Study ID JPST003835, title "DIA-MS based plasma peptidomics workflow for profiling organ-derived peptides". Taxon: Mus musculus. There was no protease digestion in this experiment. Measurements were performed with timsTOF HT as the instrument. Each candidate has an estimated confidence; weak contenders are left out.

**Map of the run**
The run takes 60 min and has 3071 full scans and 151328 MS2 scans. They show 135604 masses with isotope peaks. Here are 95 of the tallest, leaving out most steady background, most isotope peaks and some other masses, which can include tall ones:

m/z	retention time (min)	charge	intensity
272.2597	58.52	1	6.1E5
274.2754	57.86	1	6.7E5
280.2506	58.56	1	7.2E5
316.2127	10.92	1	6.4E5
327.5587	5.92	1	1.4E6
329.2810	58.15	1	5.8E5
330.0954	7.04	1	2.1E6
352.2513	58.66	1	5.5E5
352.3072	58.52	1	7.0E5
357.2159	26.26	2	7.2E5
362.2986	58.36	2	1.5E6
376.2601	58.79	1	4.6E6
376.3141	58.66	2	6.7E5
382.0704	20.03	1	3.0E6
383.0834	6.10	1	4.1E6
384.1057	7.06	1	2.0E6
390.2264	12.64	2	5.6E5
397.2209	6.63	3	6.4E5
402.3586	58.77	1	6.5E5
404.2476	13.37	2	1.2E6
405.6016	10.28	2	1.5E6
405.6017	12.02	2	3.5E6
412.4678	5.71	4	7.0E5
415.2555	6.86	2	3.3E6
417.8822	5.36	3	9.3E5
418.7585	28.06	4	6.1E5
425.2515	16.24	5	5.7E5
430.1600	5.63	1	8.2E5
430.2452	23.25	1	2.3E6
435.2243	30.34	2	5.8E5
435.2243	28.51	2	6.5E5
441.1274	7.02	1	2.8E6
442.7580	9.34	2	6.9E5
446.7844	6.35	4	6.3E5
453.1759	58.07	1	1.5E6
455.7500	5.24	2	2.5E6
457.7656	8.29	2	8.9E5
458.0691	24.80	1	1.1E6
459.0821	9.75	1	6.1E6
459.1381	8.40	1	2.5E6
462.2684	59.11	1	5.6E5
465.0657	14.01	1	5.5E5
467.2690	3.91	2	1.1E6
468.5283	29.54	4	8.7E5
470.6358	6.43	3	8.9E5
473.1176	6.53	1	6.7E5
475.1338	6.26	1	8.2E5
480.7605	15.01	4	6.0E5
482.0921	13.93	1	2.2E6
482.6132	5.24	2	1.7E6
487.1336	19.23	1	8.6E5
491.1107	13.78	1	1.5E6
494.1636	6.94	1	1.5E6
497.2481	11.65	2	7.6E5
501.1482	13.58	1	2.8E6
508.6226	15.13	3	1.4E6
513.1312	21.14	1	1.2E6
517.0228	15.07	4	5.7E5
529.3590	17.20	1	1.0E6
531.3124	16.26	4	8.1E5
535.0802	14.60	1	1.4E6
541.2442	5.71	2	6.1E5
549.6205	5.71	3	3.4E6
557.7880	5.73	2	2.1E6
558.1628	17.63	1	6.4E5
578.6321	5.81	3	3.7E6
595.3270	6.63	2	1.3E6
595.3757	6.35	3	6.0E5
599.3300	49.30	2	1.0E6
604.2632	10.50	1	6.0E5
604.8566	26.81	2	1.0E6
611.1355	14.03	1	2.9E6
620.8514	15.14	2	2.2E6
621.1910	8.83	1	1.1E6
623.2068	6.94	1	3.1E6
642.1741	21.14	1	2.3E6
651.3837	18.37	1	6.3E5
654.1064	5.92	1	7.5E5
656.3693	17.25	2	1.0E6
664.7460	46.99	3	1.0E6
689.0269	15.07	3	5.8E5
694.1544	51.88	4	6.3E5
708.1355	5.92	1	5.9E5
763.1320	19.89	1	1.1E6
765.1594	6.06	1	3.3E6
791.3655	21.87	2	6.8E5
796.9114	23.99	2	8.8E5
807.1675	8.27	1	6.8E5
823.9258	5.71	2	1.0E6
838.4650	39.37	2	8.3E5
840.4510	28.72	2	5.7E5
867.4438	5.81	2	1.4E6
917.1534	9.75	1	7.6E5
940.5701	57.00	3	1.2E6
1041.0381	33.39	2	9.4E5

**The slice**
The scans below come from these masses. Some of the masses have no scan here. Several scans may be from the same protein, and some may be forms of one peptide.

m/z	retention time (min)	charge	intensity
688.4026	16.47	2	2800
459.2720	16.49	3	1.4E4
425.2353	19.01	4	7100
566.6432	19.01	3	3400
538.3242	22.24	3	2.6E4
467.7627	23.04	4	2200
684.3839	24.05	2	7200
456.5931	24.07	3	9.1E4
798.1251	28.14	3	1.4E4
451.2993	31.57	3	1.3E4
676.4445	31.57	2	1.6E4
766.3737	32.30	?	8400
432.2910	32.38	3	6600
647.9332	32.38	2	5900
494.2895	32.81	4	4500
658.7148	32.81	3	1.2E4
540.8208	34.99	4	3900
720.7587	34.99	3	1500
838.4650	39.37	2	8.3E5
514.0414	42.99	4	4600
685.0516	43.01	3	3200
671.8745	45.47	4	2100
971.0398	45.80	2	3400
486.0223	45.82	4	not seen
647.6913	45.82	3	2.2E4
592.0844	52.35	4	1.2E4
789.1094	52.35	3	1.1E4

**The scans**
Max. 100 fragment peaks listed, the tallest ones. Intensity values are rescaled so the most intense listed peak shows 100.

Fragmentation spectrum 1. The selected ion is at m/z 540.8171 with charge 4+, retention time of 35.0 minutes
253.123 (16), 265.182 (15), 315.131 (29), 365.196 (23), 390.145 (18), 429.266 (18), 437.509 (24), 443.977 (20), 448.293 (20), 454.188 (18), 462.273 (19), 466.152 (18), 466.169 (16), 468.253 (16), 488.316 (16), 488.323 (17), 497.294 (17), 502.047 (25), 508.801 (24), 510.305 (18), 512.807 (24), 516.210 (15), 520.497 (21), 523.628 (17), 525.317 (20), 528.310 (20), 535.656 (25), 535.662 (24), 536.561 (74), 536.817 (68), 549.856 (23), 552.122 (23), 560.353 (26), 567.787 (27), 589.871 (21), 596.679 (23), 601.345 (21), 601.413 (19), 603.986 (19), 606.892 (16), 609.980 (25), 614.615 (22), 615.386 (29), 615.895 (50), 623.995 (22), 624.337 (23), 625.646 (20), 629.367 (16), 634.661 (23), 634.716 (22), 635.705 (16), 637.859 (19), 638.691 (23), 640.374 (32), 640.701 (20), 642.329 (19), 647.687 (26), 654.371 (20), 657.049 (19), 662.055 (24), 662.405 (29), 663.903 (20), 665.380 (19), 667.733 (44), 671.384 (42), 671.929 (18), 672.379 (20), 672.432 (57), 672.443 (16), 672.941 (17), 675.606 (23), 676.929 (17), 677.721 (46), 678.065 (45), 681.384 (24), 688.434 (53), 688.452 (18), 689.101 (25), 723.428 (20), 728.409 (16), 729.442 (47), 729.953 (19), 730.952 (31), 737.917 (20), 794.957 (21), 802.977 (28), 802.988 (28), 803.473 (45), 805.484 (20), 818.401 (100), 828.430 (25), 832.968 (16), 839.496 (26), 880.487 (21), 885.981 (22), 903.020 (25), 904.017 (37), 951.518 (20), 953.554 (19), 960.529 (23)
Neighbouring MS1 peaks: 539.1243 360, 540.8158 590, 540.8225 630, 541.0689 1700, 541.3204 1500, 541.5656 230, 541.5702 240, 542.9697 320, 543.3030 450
Ranked matches: {"KINEAFDLLRSGKSIRTVL": 0.99}
Matched peaks:
* 315.131 = internal NEA
* 448.293 = y12^3
* 468.253 = b4-NH3
* 488.316 = y4
* 535.656 = y14^3
* 536.561 = p-NH3^4
* 536.817 = p-NH3^4 M+1
* 601.413 = y5
* 615.386 = y11^2
* 640.374 = y17^3
* 671.929 = y12^2
* 678.065 = y18^3
* 688.434 = y6
* 728.409 = b13-NH3^2
* 729.442 = y13^2
* 802.977 = y14^2
* 803.473 = y14^2 M+1
* 818.401 = b7
* 903.020 = y16^2
* 951.518 = y17-NH3^2

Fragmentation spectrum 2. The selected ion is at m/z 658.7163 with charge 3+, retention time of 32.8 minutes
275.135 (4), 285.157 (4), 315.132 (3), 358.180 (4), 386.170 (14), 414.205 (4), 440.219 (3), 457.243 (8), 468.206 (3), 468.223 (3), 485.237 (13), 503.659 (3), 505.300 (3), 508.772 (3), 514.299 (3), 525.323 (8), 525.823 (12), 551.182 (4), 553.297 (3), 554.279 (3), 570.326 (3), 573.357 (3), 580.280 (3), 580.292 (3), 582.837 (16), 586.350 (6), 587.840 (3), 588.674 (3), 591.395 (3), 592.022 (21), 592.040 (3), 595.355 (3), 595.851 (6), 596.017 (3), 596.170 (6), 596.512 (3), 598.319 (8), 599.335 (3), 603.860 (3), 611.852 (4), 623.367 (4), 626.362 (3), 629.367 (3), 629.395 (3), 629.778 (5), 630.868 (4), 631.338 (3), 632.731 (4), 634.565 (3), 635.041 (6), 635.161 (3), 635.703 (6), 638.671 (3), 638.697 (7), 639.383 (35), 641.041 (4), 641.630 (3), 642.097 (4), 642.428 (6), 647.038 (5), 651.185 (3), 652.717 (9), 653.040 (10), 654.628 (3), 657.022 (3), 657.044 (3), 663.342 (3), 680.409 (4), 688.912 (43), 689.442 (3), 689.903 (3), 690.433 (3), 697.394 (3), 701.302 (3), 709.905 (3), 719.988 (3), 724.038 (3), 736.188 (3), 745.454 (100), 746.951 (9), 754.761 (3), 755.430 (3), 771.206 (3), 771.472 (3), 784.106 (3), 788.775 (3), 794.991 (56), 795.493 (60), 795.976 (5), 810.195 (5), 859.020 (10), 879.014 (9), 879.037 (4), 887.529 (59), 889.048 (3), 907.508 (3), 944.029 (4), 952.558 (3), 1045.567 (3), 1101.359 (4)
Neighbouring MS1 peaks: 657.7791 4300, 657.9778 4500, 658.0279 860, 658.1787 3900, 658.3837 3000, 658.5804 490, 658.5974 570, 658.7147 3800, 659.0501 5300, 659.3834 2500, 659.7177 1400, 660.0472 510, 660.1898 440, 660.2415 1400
Ranked matches: {"AEGQVLVLDGRGHLLGRLA": 0.99}
Matched peaks:
* 285.157 = internal GQV
* 315.132 = internal EGQ
* 386.170 = b4
* 457.243 = a5
* 468.206 = b5-NH3
* 485.237 = b5
* 525.323 = y10^2
* 570.326 = a6
* 582.837 = y11^2
* 592.022 = y17^3
* 598.319 = b6
* 630.868 = y12-NH3^2
* 635.041 = y18^3
* 639.383 = y12^2
* 642.428 = y6
* 652.717 = p-H2O^3
* 653.040 = p-NH3^3
* 680.409 = y13-NH3^2
* 688.912 = y13^2
* 697.394 = b7
* 745.454 = y14^2
* 794.991 = y15^2
* 795.493 = y15^2 M+1
* 859.020 = y16^2
* 879.014 = y17-NH3^2
* 887.529 = y17^2

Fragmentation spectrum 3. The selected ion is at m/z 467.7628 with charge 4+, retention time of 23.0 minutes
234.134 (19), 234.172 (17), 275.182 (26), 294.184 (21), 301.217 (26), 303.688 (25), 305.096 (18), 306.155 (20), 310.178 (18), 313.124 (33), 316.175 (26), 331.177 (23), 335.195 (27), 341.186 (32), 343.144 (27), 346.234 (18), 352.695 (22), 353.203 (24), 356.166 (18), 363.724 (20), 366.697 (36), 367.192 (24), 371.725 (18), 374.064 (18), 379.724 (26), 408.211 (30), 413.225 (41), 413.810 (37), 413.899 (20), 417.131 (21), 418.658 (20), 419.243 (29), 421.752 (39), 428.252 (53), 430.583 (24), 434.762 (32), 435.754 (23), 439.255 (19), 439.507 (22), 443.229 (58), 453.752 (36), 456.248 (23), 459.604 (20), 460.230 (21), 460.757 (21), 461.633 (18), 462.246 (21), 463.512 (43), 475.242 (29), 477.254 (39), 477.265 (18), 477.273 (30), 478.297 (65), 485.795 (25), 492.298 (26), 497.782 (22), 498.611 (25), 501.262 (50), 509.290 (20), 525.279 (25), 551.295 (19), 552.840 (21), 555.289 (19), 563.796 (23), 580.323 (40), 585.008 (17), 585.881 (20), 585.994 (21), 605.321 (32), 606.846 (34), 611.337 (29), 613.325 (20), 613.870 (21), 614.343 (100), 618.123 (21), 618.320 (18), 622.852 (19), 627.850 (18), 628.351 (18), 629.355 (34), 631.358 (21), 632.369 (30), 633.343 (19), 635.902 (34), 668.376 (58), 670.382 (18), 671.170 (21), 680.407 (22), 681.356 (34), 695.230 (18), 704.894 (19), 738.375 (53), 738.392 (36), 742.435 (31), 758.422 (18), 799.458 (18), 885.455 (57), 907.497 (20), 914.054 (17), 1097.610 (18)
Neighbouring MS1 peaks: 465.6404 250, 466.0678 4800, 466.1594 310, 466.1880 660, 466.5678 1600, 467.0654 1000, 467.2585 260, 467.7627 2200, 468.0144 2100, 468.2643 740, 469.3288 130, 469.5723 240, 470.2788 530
Ranked matches: {"LGRTWKGAIFGGFKSKD": 0.99}
Matched peaks:
* 341.186 = y6^2
* 371.725 = b6^2
* 435.754 = b8^2
* 443.229 = y8^2
* 463.512 = p-NH3^4
* 477.265 = y4
* 492.298 = b9^2
* 501.262 = internal GRTW
* 555.289 = y11-NH3^2
* 563.796 = y11^2
* 614.343 = b5
* 622.852 = b12^2
* 627.850 = y12^2
* 628.351 = y12^2 M+1
* 681.356 = y6
* 738.375 = y7
* 742.435 = b6
* 799.458 = b7
* 885.455 = y8

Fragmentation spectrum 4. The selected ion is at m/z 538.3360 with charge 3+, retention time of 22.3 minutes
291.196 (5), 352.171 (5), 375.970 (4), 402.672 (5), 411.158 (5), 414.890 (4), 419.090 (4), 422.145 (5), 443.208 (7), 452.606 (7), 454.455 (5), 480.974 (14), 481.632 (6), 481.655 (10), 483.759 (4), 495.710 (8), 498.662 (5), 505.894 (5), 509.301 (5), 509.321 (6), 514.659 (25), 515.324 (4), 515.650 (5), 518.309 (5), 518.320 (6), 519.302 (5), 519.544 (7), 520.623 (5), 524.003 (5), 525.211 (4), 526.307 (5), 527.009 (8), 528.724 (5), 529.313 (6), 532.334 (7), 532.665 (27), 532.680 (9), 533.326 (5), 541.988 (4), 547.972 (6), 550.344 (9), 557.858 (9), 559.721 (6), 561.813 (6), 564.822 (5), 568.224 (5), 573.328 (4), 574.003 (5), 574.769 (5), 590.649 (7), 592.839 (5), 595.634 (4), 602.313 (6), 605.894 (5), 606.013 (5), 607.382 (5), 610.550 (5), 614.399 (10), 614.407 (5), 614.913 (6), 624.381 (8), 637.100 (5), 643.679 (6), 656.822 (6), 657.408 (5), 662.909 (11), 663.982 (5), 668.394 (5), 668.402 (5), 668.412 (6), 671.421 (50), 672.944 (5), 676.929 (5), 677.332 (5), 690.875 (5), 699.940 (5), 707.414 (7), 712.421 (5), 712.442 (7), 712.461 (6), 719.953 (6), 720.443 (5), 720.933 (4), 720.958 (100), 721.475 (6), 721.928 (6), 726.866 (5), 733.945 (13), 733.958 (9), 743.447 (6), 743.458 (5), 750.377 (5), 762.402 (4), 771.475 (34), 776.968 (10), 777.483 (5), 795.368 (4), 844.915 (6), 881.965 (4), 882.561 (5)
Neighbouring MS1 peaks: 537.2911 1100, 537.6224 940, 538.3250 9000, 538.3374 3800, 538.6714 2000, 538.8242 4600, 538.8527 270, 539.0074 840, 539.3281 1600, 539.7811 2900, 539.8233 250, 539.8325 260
Ranked matches: {"ATVNLSQRTRLLLK": 0.90}
Matched peaks:
* 480.974 = y12^3
* 514.659 = y13^3
* 532.334 = p-H2O^3
* 557.858 = y9^2
* 614.399 = y10^2
* 662.909 = y11-NH3^2
* 668.394 = b12-H2O^2
* 671.421 = y11^2
* 712.442 = y12-NH3^2
* 720.958 = y12^2
* 733.945 = b13^2
* 771.475 = y13^2

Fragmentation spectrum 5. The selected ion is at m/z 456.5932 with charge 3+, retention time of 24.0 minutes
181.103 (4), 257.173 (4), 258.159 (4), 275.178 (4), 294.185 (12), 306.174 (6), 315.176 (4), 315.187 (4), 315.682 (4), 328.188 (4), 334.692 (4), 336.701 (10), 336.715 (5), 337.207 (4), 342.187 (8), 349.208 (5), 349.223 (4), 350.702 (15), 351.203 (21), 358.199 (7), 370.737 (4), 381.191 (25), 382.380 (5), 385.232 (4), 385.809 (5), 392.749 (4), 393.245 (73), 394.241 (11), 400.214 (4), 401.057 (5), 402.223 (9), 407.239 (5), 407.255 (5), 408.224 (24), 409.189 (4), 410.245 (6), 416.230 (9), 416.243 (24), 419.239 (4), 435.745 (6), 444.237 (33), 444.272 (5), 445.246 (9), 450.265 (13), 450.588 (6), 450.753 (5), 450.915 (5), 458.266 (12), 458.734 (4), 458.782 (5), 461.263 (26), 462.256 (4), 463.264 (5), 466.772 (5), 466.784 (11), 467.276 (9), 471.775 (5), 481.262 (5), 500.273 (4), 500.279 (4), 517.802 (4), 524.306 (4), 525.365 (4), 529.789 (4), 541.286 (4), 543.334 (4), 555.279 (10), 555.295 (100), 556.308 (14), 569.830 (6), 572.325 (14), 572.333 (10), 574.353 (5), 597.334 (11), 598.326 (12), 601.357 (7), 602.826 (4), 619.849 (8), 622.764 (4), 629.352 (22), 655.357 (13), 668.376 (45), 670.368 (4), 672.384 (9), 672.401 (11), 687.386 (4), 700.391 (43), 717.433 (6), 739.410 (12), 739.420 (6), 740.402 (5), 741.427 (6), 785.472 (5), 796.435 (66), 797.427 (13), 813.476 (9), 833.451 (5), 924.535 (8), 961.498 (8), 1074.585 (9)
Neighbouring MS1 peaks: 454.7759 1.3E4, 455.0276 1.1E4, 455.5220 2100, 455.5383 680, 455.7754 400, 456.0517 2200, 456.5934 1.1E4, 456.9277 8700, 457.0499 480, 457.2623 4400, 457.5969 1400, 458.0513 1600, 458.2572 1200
Ranked matches: {"RTWKGAIFGGFK": 0.99}
Matched peaks:
* 258.159 = b2
* 294.185 = y2
* 306.174 = b5-H2O^2
* 315.176 = b5^2
* 334.692 = y6^2
* 342.187 = b6-NH3^2
* 350.702 = b6^2
* 351.203 = y3
* 407.239 = b7^2
* 408.224 = y4
* 409.189 = internal FGGF
* 416.230 = internal TWK
* 416.243 = a3
* 444.237 = b3
* 450.588 = p-H2O^3
* 450.915 = p-NH3^3
* 471.775 = b8-H2O^2
* 500.279 = b9-H2O^2
* 555.295 = y5
* 572.333 = b4
* 597.334 = y11-H2O^2
* 601.357 = a5
* 602.826 = b11-NH3^2
* 629.352 = b5
* 668.376 = y6
* 700.391 = b6
* 739.410 = y7
* 796.435 = y8
* 813.476 = b7
* 924.535 = y9
* 1074.585 = b10

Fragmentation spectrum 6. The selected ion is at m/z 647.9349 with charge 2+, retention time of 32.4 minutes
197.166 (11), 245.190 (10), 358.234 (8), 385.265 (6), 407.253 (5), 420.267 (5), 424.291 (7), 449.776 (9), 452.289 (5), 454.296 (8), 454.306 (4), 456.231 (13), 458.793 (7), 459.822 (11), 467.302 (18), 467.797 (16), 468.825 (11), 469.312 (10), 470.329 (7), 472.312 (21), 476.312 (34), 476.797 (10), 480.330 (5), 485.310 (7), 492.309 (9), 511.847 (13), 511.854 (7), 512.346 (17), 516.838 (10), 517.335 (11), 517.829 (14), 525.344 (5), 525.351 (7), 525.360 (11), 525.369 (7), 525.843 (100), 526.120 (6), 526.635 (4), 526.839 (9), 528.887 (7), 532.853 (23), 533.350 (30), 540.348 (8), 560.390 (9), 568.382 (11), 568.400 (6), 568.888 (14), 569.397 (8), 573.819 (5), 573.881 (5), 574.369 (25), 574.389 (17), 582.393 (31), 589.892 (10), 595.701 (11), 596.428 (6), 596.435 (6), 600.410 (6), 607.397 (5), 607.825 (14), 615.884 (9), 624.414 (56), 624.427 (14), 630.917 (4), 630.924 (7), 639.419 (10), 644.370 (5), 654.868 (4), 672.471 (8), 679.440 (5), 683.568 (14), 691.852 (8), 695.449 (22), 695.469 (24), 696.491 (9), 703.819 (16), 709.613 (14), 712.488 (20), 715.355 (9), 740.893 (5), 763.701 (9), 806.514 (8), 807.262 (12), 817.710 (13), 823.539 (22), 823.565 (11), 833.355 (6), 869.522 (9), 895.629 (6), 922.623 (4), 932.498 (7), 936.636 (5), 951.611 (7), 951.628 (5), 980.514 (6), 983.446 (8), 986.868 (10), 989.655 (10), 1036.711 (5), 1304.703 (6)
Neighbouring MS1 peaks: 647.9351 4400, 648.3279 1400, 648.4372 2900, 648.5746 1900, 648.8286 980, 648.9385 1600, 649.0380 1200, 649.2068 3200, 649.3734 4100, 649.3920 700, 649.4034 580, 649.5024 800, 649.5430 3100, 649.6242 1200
Ranked matches: {"RLAAIVAKQVLL": 0.99}
Matched peaks:
* 245.190 = y2
* 454.306 = y4-H2O
* 467.302 = b9-H2O^2
* 467.797 = b9-NH3^2
* 469.312 = y9-NH3^2
* 472.312 = y4
* 476.312 = b9^2
* 516.838 = b10-H2O^2
* 517.335 = b10-NH3^2
* 525.351 = b5
* 525.843 = b10^2
* 573.881 = b11-NH3^2
* 582.393 = b11^2
* 596.428 = a6
* 600.410 = y5
* 607.397 = b6-NH3
* 624.414 = b6
* 639.419 = p-NH3^2
* 695.449 = b7
* 806.514 = b8-NH3
* 823.539 = b8
* 951.611 = b9

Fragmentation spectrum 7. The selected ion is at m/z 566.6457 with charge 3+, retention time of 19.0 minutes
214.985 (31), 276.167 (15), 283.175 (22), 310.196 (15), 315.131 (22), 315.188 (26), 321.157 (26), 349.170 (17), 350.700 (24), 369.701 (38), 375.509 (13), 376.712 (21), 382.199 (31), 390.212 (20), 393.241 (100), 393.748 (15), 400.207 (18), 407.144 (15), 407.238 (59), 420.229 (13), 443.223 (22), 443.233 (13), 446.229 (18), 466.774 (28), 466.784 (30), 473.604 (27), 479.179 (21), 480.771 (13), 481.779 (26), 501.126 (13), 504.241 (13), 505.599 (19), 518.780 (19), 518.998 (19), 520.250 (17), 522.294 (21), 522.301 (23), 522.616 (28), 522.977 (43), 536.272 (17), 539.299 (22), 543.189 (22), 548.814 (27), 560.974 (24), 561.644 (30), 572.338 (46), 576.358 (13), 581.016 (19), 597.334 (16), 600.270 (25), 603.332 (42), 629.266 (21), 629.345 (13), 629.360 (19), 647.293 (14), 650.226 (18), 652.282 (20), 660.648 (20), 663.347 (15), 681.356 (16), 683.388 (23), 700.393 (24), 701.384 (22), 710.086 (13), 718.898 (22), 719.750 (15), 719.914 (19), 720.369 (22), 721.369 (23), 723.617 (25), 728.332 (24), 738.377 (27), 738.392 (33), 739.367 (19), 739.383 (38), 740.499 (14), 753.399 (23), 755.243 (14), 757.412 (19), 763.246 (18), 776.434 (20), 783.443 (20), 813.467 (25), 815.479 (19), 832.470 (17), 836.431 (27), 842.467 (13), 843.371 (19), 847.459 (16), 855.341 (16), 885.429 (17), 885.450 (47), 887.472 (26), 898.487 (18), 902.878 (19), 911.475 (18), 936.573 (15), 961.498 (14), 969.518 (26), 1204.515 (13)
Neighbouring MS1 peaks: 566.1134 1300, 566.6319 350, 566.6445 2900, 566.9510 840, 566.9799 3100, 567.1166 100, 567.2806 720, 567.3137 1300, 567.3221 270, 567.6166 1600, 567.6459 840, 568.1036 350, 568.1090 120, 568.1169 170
Against scan 3, this peptide measures about 170.11 Da lighter. The peaks in common include scan 3's y6, y7, y8 and y8^2. Moved by the same mass, divided by the ion's charge: scan 3's b6 to 572.338 (b4 here), b7 to 629.345 (b5 here), b8^2 to 350.700 (b6^2 here), b9^2 to 407.238 (b7^2 here).
Ranked matches: {"RTWKGAIFGGFKSKD": 0.99}
Matched peaks:
* 349.170 = y3
* 350.700 = b6^2
* 407.238 = b7^2
* 443.223 = y8^2
* 480.771 = b8^2
* 560.974 = p-NH3^3
* 572.338 = b4
* 629.345 = b5
* 663.347 = y6-H2O
* 681.356 = y6
* 700.393 = b6
* 718.898 = b13^2
* 720.369 = y7-H2O
* 738.377 = y7
* 813.467 = b7
* 885.450 = y8

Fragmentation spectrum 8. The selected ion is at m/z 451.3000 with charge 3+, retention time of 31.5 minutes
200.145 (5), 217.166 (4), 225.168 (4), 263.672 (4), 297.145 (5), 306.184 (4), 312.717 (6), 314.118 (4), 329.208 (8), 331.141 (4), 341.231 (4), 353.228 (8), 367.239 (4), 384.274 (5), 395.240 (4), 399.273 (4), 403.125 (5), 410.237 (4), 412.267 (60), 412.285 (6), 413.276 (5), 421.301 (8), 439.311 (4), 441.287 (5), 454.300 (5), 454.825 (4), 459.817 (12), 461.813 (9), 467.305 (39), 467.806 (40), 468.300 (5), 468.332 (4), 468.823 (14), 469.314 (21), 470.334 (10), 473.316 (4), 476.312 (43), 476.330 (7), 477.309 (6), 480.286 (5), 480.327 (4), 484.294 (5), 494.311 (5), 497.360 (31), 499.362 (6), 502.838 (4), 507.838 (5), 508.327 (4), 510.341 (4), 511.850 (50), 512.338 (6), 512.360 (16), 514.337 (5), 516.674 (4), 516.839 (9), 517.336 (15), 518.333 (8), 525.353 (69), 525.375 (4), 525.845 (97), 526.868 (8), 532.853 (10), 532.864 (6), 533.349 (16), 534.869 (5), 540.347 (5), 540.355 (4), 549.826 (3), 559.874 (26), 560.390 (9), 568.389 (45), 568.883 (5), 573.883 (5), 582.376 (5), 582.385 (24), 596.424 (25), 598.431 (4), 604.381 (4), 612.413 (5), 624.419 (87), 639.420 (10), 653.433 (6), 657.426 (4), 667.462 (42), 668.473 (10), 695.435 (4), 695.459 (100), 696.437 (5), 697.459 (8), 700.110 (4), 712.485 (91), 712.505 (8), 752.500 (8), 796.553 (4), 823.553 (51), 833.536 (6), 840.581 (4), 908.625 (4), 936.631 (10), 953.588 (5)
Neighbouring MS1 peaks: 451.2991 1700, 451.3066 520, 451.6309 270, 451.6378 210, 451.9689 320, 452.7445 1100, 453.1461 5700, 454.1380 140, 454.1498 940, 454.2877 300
Compared with scan 6, this peptide measures about 57.02 Da heavier. Recurring here: that scan's b5, b6, b7, b8, b9^2, b10^2 and b11^2. Moved by the same mass: scan 6's y5 to 657.426 (y6 here).
Ranked matches: {"RLAAIVAKQVLLG": 0.99}
Matched peaks:
* 312.717 = b6^2
* 341.231 = b3
* 384.274 = a4
* 395.240 = b4-NH3
* 412.267 = b4
* 412.285 = b8^2
* 467.305 = b9-H2O^2
* 467.806 = b9-H2O^2 M+1
* 469.314 = internal KQVL
* 476.312 = b9^2
* 497.360 = a5
* 508.327 = b5-NH3
* 516.839 = b10-H2O^2
* 517.336 = b10-NH3^2
* 525.353 = b5
* 525.845 = b10^2
* 582.385 = b11^2
* 596.424 = a6
* 624.419 = b6
* 657.426 = y6
* 667.462 = a7
* 695.459 = b7
* 823.553 = b8

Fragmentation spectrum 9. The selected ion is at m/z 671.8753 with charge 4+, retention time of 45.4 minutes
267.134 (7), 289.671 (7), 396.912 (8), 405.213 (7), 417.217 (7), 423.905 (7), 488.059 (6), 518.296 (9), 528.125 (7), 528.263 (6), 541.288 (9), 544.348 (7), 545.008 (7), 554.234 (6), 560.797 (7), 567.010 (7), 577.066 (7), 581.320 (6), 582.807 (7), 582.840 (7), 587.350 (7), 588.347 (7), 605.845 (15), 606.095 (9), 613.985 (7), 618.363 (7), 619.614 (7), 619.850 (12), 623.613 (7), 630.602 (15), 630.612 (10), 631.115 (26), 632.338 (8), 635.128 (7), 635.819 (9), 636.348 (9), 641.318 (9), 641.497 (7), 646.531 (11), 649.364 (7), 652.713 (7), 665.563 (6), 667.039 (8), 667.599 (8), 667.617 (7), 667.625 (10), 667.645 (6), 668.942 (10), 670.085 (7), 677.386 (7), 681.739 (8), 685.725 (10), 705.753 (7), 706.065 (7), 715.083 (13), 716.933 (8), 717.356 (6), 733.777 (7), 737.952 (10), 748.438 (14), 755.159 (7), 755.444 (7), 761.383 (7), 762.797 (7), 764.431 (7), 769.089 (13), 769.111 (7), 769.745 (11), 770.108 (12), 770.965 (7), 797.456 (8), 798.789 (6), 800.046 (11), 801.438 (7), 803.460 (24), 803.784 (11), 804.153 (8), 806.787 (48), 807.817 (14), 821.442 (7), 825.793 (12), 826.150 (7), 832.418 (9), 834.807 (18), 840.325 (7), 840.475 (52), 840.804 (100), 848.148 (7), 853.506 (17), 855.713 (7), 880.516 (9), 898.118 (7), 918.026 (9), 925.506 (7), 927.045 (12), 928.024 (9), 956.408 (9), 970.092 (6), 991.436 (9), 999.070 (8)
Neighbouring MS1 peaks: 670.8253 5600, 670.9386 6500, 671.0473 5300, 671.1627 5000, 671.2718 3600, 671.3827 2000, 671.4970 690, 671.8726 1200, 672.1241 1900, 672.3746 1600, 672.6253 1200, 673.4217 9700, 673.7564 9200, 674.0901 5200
Ranked matches: {"FEKINEAFDLLRSGKSIRTVLTF": 0.90}
Matched peaks:
* 267.134 = y2
* 405.213 = b3
* 518.296 = b4
* 618.363 = y16^3
* 632.338 = b5
* 667.617 = p-NH3^4
* 761.383 = b6
* 769.089 = b20^3
* 803.460 = y21^3
* 806.787 = b21^3
* 832.418 = b7
* 840.475 = b22^3
* 840.804 = b22^3 M+1
* 853.506 = y15^2
* 918.026 = y16-H2O^2
* 927.045 = y16^2

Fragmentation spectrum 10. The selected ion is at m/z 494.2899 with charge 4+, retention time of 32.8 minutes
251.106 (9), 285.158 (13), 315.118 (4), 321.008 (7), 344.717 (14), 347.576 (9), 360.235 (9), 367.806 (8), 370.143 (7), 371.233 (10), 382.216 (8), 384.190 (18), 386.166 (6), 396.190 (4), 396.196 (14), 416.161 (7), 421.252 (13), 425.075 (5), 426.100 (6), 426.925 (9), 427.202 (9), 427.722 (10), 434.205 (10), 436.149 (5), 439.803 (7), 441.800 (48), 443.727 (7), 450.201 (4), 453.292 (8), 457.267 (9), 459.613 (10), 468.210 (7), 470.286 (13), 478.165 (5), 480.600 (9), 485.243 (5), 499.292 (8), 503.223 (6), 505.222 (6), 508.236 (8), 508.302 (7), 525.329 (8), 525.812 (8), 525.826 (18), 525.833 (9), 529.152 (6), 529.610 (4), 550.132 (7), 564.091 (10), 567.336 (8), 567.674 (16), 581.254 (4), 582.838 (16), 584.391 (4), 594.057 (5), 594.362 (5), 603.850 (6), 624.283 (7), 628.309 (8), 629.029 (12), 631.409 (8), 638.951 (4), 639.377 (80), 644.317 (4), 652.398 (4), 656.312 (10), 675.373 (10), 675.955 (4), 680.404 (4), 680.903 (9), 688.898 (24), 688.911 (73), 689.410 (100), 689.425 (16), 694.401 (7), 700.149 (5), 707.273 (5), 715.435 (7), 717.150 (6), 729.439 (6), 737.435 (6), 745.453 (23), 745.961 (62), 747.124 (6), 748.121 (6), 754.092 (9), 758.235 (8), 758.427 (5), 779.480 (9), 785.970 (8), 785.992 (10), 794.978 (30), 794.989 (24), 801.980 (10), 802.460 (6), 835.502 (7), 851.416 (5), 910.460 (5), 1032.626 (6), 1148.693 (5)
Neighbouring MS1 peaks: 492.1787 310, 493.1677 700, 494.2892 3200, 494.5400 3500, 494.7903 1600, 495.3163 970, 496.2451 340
Same neutral mass as scan 2, at another charge and at about the same time. Recurring here: scan 2's b4, b5, y10^2, y11^2, y12^2, y13^2, y14^2 and y15^2.
Ranked matches: {"AEGQVLVLDGRGHLLGRLA": 0.90}
Matched peaks:
* 285.158 = internal GQV
* 386.166 = b4
* 459.613 = y13^3
* 468.210 = b5-NH3
* 485.243 = b5
* 525.329 = y10^2
* 525.833 = y10^2 M+1
* 582.838 = y11^2
* 629.029 = b18^3
* 639.377 = y12^2
* 680.404 = y13-NH3^2
* 688.911 = y13^2
* 689.410 = y13^2 M+1
* 745.453 = y14^2
* 779.480 = y7
* 785.970 = y15-H2O^2
* 794.989 = y15^2
* 1032.626 = y10-NH3

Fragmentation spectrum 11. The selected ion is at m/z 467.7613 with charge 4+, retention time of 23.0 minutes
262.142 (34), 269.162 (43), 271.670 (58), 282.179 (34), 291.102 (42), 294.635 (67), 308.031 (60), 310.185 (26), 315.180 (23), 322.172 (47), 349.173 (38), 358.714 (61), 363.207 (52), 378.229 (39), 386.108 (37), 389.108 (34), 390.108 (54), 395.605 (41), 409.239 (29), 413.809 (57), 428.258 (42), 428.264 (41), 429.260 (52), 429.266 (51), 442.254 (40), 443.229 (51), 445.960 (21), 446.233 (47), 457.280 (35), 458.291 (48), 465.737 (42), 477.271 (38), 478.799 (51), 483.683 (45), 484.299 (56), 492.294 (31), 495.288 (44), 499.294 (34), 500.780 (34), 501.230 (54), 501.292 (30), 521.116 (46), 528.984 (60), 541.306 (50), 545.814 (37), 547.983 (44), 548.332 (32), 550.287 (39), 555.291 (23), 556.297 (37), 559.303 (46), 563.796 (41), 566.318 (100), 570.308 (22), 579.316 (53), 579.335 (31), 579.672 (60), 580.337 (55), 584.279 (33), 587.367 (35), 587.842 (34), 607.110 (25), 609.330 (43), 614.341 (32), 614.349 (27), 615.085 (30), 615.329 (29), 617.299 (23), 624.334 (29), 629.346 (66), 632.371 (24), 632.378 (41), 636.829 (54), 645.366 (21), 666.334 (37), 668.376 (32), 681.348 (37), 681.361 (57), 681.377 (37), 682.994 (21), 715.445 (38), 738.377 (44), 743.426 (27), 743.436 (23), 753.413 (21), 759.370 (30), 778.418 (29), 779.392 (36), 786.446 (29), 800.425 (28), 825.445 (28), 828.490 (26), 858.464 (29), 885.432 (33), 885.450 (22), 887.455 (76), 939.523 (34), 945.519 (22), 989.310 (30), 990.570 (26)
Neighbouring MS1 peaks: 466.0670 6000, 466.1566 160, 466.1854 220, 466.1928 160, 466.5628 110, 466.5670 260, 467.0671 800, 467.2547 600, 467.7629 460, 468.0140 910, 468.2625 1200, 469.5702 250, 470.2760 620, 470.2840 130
The same precursor as scan 3 and at about the same time. The peaks in common include that scan's b5, b9^2, y4, y6, y7, y8, y8^2 and y11^2.
Ranked matches: {"LGRTWKGAIFGGFKSKD": 0.90}
Matched peaks:
* 262.142 = y2
* 310.185 = b3-NH3
* 349.173 = y3
* 363.207 = b6-NH3^2
* 428.264 = b4
* 443.229 = y8^2
* 477.271 = y4
* 492.294 = b9^2
* 555.291 = y11-NH3^2
* 563.796 = y11^2
* 614.341 = b5
* 624.334 = y5
* 681.361 = y6
* 738.377 = y7
* 885.450 = y8

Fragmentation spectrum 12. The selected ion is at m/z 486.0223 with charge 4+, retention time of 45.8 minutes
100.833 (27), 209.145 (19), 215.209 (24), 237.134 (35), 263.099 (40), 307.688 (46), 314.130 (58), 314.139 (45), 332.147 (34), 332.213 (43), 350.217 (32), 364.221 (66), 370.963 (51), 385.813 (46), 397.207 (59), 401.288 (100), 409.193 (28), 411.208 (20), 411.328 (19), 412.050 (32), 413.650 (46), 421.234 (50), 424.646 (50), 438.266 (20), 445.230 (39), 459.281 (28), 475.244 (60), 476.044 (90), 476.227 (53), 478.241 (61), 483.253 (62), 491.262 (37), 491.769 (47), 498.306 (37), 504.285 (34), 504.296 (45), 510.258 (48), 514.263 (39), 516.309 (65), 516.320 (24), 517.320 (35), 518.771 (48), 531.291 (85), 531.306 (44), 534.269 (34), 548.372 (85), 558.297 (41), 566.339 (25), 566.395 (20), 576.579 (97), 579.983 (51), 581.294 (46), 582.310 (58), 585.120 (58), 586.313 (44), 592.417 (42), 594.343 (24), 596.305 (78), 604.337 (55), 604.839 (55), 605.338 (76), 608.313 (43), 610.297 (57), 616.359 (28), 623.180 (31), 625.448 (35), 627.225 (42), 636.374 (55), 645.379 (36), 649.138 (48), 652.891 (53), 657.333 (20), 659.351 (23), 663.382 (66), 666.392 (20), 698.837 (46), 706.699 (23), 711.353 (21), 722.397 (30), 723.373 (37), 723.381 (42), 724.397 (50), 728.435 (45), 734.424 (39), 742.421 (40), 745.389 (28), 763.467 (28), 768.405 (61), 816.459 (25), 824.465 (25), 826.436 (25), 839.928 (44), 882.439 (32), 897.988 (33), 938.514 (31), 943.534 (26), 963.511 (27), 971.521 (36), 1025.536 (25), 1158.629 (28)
Ranked matches: {"HVLPFEKINEAFDLLR": 0.99}
Matched peaks:
* 237.134 = b2
* 332.213 = b3-H2O
* 350.217 = b3
* 401.288 = y3
* 498.306 = y4-H2O
* 514.263 = b13^3
* 516.309 = y4
* 531.291 = y13^3
* 594.343 = b5
* 604.337 = b10^2
* 604.839 = b10^2 M+1
* 605.338 = b10^2 M+2
* 645.379 = y5-H2O
* 663.382 = y5
* 723.381 = b6
* 734.424 = y6

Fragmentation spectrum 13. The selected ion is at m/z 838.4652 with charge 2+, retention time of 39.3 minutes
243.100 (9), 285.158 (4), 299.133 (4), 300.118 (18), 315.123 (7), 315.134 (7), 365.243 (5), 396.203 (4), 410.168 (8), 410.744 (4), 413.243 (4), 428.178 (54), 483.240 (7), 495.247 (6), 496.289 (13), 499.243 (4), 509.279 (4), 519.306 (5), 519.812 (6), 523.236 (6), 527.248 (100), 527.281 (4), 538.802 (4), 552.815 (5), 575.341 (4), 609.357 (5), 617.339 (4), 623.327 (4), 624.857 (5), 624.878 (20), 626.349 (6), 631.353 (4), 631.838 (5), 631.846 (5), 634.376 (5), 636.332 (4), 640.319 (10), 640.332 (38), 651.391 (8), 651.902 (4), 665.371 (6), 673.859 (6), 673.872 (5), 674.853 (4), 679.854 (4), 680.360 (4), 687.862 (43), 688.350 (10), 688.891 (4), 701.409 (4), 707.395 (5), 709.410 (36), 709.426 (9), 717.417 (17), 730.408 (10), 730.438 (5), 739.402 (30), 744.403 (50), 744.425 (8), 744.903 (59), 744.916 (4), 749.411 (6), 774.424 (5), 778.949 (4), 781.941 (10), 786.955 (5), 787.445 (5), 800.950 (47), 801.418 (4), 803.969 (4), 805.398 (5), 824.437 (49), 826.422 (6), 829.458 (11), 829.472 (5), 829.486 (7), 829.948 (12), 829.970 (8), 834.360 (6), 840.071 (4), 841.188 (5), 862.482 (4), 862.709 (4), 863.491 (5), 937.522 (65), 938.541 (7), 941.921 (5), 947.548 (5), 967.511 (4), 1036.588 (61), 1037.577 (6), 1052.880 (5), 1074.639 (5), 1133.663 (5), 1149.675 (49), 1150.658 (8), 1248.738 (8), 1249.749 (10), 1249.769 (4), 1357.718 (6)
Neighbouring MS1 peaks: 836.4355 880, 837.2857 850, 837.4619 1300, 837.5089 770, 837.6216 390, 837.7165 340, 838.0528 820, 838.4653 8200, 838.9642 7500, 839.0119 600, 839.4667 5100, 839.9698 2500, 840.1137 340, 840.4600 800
Ranked matches: {"[Acetyl]-AEGQVLVLDGRGHLLG": 0.99}
Matched peaks:
* 243.100 = b2
* 285.158 = internal GQV
* 300.118 = b3
* 410.168 = b4-H2O
* 428.178 = b4
* 496.289 = y5
* 527.248 = b5
* 575.341 = y11^2
* 624.878 = y12^2
* 640.332 = b6
* 687.862 = b13^2
* 709.410 = y7
* 717.417 = y14^2
* 739.402 = b7
* 744.403 = b14^2
* 744.903 = b14^2 M+1
* 781.941 = y15^2
* 800.950 = b15^2
* 824.437 = y8
* 829.458 = p-H2O^2
* 829.948 = p-NH3^2
* 937.522 = y9
* 967.511 = b9
* 1036.588 = y10
* 1149.675 = y11
* 1248.738 = y12
* 1249.749 = y12 M+1

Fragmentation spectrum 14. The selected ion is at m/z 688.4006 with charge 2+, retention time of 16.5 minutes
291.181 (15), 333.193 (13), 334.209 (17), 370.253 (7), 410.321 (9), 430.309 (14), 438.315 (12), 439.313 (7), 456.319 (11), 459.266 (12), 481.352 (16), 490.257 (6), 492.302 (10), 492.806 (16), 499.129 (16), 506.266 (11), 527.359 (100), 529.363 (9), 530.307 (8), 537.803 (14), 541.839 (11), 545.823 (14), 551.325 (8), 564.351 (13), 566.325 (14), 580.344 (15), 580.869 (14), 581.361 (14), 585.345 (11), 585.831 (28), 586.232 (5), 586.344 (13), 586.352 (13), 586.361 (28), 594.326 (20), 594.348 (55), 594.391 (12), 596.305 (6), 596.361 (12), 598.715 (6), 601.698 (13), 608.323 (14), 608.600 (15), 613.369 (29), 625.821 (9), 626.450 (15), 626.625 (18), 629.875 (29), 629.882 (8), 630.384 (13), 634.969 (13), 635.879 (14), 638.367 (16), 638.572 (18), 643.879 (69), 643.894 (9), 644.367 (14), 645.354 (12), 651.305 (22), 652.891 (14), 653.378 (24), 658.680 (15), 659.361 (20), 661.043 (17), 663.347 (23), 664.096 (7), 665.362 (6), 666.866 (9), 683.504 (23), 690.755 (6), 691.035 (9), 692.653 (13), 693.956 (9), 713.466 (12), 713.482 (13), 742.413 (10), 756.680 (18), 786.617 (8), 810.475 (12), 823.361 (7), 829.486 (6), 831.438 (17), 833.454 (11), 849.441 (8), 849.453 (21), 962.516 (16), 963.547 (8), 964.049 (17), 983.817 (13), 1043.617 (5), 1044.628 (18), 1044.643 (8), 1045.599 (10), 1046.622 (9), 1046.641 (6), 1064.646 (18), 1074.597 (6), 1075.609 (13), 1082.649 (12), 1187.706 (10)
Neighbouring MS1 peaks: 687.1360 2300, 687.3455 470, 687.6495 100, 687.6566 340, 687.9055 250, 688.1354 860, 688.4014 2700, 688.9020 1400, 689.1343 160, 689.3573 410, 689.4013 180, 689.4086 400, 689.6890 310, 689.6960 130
Ranked matches: {"GFKSKDSVPKLVA": 0.99}
Matched peaks:
* 333.193 = b3
* 430.309 = y4
* 527.359 = y5
* 530.307 = b5-H2O
* 537.803 = b10^2
* 585.345 = b11-H2O^2
* 585.831 = b11-NH3^2
* 586.352 = y11^2
* 594.348 = b11^2
* 643.879 = b12^2
* 663.347 = b6
* 713.466 = y7
* 810.475 = y8-H2O
* 831.438 = b8-H2O
* 849.441 = b8
* 1043.617 = y10
* 1074.597 = b10

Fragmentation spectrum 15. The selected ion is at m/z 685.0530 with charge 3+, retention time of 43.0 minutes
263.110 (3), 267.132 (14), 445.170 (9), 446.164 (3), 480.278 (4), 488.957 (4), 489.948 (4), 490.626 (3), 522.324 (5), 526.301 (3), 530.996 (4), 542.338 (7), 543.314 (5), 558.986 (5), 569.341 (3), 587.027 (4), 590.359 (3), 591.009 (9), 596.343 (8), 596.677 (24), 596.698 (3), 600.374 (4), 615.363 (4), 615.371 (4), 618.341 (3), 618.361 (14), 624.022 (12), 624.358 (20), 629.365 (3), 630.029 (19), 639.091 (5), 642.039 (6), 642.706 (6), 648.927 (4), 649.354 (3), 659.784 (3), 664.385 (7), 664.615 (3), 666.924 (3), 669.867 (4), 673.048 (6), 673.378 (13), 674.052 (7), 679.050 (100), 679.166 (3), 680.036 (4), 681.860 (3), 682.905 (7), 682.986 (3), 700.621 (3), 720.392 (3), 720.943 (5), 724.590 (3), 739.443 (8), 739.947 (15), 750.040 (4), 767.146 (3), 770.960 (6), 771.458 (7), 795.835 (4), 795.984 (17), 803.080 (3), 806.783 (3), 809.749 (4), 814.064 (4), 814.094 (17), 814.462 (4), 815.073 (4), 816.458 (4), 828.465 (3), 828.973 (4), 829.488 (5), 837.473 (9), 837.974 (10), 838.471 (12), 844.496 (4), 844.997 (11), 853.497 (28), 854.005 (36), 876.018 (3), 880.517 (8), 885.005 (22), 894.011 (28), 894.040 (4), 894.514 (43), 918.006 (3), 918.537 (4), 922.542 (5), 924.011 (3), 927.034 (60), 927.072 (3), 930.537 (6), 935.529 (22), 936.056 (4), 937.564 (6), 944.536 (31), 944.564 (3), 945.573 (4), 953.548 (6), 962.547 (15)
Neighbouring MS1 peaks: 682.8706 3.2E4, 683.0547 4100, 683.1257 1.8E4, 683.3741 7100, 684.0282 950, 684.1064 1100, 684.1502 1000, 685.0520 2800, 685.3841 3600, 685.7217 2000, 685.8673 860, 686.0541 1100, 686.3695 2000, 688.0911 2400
Against scan 9, this peptide measures about 631.33 Da lighter. Shared peaks include scan 9's y2, y15^2, y16^2 and y16^3.
Ranked matches: {"EAFDLLRSGKSIRTVLTF": 0.99}
Matched peaks:
* 267.132 = y2
* 445.170 = b4-H2O
* 596.343 = y11-NH3^2
* 618.361 = y16^3
* 642.039 = y17^3
* 679.050 = p-H2O^3
* 682.905 = y12^2
* 739.443 = y13^2
* 795.984 = y14^2
* 828.465 = b15-H2O^2
* 828.973 = b15-H2O^2 M+1
* 837.473 = b15^2
* 837.974 = b15^2 M+1
* 838.471 = b15^2 M+2
* 844.496 = y15-H2O^2
* 844.997 = y15-NH3^2
* 853.497 = y15^2
* 854.005 = y15^2 M+1
* 885.005 = b16-H2O^2
* 894.011 = b16^2
* 894.514 = b16^2 M+1
* 918.537 = y8-H2O
* 927.034 = y16^2
* 935.529 = b17-H2O^2
* 944.536 = b17^2
* 953.548 = y17-H2O^2
* 962.547 = y17^2

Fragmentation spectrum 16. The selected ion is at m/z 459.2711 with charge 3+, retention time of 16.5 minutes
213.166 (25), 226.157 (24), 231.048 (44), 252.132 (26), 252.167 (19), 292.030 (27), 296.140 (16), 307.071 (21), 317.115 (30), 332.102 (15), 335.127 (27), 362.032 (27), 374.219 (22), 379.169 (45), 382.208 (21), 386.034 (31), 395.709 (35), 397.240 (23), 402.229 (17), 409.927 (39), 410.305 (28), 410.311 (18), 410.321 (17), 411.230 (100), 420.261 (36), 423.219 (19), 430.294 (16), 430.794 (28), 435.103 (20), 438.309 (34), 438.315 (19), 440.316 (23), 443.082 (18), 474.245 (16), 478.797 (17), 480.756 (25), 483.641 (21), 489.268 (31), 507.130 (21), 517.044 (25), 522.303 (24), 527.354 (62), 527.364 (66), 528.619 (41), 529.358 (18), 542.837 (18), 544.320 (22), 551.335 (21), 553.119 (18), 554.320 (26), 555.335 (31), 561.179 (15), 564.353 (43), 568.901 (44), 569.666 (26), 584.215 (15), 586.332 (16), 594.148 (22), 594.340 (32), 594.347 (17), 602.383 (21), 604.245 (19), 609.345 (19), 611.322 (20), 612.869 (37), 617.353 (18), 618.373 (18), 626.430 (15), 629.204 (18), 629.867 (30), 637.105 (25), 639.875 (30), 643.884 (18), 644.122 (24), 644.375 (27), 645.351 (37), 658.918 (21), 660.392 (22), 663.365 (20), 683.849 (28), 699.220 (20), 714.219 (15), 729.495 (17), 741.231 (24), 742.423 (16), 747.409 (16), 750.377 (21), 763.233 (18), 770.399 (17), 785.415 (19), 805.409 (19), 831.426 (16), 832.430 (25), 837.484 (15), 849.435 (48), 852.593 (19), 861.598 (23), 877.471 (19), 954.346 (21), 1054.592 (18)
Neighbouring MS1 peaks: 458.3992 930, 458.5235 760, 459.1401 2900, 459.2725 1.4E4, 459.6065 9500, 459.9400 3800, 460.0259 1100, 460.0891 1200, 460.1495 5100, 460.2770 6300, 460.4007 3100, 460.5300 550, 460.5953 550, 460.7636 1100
The same neutral mass as scan 14, at another charge and at about the same time. The peaks in common include that scan's b8, b11^2, b12^2 and y5.
Ranked matches: {"GFKSKDSVPKLVA": 0.90}
Matched peaks:
* 430.294 = y4
* 478.797 = y9^2
* 522.303 = y10^2
* 527.354 = y5
* 594.340 = b11^2
* 626.430 = y6
* 643.884 = b12^2
* 750.377 = b7
* 831.426 = b8-H2O
* 832.430 = b8-NH3
* 849.435 = b8

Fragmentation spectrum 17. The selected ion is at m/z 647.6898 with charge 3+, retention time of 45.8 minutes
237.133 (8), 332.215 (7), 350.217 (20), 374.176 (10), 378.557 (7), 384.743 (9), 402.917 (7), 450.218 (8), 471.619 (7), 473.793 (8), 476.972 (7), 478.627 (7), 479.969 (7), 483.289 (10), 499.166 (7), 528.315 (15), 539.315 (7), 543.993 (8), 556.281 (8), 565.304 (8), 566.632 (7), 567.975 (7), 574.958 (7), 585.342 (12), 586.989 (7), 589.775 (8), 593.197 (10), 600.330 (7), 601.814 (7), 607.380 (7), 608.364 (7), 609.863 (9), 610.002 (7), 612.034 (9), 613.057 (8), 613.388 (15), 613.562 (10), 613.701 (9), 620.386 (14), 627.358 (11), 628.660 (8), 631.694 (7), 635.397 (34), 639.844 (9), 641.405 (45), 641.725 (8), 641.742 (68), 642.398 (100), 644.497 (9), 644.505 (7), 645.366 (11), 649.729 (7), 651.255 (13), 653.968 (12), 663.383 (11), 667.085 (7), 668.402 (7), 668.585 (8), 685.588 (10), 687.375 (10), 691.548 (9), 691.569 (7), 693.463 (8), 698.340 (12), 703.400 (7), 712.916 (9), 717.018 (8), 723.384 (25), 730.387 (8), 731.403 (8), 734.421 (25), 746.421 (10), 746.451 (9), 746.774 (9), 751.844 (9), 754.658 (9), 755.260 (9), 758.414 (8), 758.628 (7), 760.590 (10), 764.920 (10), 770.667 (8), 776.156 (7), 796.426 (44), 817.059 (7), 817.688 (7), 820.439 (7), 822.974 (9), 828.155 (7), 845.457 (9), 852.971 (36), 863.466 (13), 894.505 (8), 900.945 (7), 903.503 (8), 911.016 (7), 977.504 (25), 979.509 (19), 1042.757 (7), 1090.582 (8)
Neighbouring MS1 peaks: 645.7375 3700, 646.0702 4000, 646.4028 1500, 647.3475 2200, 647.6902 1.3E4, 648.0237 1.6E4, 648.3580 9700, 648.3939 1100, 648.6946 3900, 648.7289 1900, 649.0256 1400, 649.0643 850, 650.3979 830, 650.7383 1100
Same neutral mass as scan 12, in a different charge state and at about the same time. The peaks in common include that scan's b2, b3, b6, y5 and y6.
Ranked matches: {"HVLPFEKINEAFDLLR": 0.99}
Matched peaks:
* 237.133 = b2
* 350.217 = b3
* 639.844 = b11^2
* 645.366 = y5-H2O
* 663.383 = y5
* 723.384 = b6
* 734.421 = y6
* 796.426 = y13^2
* 845.457 = y7-H2O
* 852.971 = y14^2
* 863.466 = y7
* 977.504 = y8
* 1090.582 = y9

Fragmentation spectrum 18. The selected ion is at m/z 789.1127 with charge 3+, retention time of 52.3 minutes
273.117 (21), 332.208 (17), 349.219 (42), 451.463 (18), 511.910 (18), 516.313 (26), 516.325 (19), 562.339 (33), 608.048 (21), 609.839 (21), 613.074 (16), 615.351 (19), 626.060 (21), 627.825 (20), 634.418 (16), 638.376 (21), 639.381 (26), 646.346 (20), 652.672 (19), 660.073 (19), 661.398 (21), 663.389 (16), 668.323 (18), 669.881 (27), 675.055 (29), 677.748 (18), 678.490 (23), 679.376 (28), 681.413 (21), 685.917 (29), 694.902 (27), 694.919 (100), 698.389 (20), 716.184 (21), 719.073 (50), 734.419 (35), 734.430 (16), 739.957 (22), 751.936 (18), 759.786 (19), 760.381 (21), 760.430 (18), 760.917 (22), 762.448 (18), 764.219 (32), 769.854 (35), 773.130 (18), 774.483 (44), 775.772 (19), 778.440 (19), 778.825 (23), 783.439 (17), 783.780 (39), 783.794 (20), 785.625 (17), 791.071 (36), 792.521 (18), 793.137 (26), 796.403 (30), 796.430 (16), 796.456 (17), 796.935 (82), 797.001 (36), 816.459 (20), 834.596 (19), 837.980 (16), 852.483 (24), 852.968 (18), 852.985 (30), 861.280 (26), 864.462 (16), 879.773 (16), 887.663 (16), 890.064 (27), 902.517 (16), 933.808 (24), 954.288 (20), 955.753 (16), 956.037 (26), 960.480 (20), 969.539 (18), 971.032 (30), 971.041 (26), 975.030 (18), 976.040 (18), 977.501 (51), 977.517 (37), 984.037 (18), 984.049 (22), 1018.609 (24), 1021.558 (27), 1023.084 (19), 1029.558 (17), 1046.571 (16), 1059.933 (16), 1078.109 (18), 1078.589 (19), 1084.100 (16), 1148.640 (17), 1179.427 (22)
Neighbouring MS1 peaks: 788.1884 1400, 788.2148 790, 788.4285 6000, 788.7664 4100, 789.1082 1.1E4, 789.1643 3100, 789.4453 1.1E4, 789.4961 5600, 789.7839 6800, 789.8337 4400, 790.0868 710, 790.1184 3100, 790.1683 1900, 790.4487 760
Relative to scan 12, this peptide measures about 424.26 Da heavier. Recurring here: scan 12's y4, y5 and y6. Shifted by that mass, divided by the ion's charge: that scan's b2 to 661.398 (b6 here), b3 to 774.483 (b7 here), b5 to 1018.609 (b9 here), b10^2 to 816.459 (b14^2 here).
Ranked matches: {"PLITHVLPFEKINEAFDLLR": 0.99}
Matched peaks:
* 516.313 = y4
* 562.339 = b5
* 609.839 = y10^2
* 615.351 = internal PFEKI
* 638.376 = b11^2
* 646.346 = y5-NH3
* 661.398 = b6
* 663.389 = y5
* 685.917 = b12-H2O^2
* 694.919 = b12^2
* 734.419 = y6
* 751.936 = b13^2
* 774.483 = b7
* 783.439 = p-NH3^3
* 783.780 = p-NH3^3 M+1
* 796.430 = y13^2
* 816.459 = b14^2
* 852.968 = y14^2
* 902.517 = y15^2
* 960.480 = y8-NH3
* 971.032 = y16^2
* 977.501 = y8
* 1018.609 = b9
* 1021.558 = y17^2
* 1078.109 = y18^2

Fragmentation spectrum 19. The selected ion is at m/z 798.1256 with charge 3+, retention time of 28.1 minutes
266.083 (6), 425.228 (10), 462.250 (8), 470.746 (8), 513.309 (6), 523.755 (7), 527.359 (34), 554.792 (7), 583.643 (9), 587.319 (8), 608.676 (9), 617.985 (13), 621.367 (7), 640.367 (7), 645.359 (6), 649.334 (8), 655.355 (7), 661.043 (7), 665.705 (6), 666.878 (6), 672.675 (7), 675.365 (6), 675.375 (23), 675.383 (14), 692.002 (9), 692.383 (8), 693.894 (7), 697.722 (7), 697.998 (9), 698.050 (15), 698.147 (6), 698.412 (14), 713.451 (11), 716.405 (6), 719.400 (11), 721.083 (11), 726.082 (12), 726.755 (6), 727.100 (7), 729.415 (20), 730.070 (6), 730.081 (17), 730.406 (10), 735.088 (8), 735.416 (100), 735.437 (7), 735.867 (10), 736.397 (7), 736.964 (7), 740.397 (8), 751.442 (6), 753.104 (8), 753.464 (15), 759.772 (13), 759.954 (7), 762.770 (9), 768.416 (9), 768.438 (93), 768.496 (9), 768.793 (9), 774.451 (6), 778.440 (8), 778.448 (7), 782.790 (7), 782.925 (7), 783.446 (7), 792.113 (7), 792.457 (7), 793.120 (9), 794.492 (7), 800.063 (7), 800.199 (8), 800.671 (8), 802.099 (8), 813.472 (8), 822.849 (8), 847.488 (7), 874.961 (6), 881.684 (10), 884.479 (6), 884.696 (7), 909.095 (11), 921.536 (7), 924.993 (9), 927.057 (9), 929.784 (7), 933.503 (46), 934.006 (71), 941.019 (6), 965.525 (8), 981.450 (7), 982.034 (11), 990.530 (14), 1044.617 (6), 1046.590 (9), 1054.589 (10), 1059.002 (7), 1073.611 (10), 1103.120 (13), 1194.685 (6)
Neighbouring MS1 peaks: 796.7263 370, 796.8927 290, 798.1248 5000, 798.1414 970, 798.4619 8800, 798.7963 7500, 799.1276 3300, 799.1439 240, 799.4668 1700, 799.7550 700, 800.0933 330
Ranked matches: {"RTWKGAIFGGFKSKDSVPKLVA": 0.60}
Matched peaks:
* 513.309 = y10-H2O^2
* 527.359 = y5
* 675.375 = b12^2
* 713.451 = y7
* 792.113 = p-H2O^3
* 792.457 = p-NH3^3
* 813.472 = b7
* 874.961 = b16-H2O^2
* 924.993 = b17-NH3^2
* 933.503 = b17^2
* 934.006 = b17^2 M+1
* 982.034 = b18^2

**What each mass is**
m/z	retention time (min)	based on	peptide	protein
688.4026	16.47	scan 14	GFKSKDSVPKLVA	Adh1
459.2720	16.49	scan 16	GFKSKDSVPKLVA	Adh1
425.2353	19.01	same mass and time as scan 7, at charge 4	RTWKGAIFGGFKSKD	Adh1
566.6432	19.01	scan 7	RTWKGAIFGGFKSKD	Adh1
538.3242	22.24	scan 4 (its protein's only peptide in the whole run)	ATVNLSQRTRLLLK	Zfyve1 (rests on one peptide)
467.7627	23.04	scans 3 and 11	LGRTWKGAIFGGFKSKD	Adh1
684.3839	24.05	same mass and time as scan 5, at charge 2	RTWKGAIFGGFK	Adh1
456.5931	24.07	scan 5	RTWKGAIFGGFK	Adh1
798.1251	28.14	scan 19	RTWKGAIFGGFKSKDSVPKLVA (uncertain)	Adh1, if the peptide is right
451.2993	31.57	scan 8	RLAAIVAKQVLLG	Rpl13a
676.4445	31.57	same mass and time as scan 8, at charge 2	RLAAIVAKQVLLG	Rpl13a
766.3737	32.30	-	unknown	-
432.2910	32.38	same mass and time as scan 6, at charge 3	RLAAIVAKQVLL	Rpl13a
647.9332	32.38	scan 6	RLAAIVAKQVLL	Rpl13a
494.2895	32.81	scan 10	AEGQVLVLDGRGHLLGRLA	Rpl13a
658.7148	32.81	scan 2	AEGQVLVLDGRGHLLGRLA	Rpl13a
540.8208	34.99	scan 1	KINEAFDLLRSGKSIRTVL	Adh1
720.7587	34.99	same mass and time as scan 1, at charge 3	KINEAFDLLRSGKSIRTVL	Adh1
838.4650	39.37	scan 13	[Acetyl]-AEGQVLVLDGRGHLLG	Rpl13a
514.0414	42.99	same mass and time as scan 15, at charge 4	EAFDLLRSGKSIRTVLTF	Adh1
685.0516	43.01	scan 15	EAFDLLRSGKSIRTVLTF	Adh1
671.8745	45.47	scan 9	FEKINEAFDLLRSGKSIRTVLTF	Adh1
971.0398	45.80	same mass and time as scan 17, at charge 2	HVLPFEKINEAFDLLR	Adh1
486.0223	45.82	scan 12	HVLPFEKINEAFDLLR	Adh1
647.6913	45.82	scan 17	HVLPFEKINEAFDLLR	Adh1
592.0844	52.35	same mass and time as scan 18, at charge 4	PLITHVLPFEKINEAFDLLR	Adh1
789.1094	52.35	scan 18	PLITHVLPFEKINEAFDLLR	Adh1

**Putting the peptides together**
- Scans 1, 3, 5, 7, 9, 11, 12, 14, 15, 16, 17 and 18: 9 peptides of Alcohol dehydrogenase 1 (Adh1, P00329). These scans cover residues 311-334 and 345-375 of its 375 residues. Scan 19 may belong here too.
- Scans 2, 6, 8, 10 and 13: 4 peptides of Large ribosomal subunit protein uL13 (Rpl13a, P19253). These scans cover residues 2-30 of its 203 residues.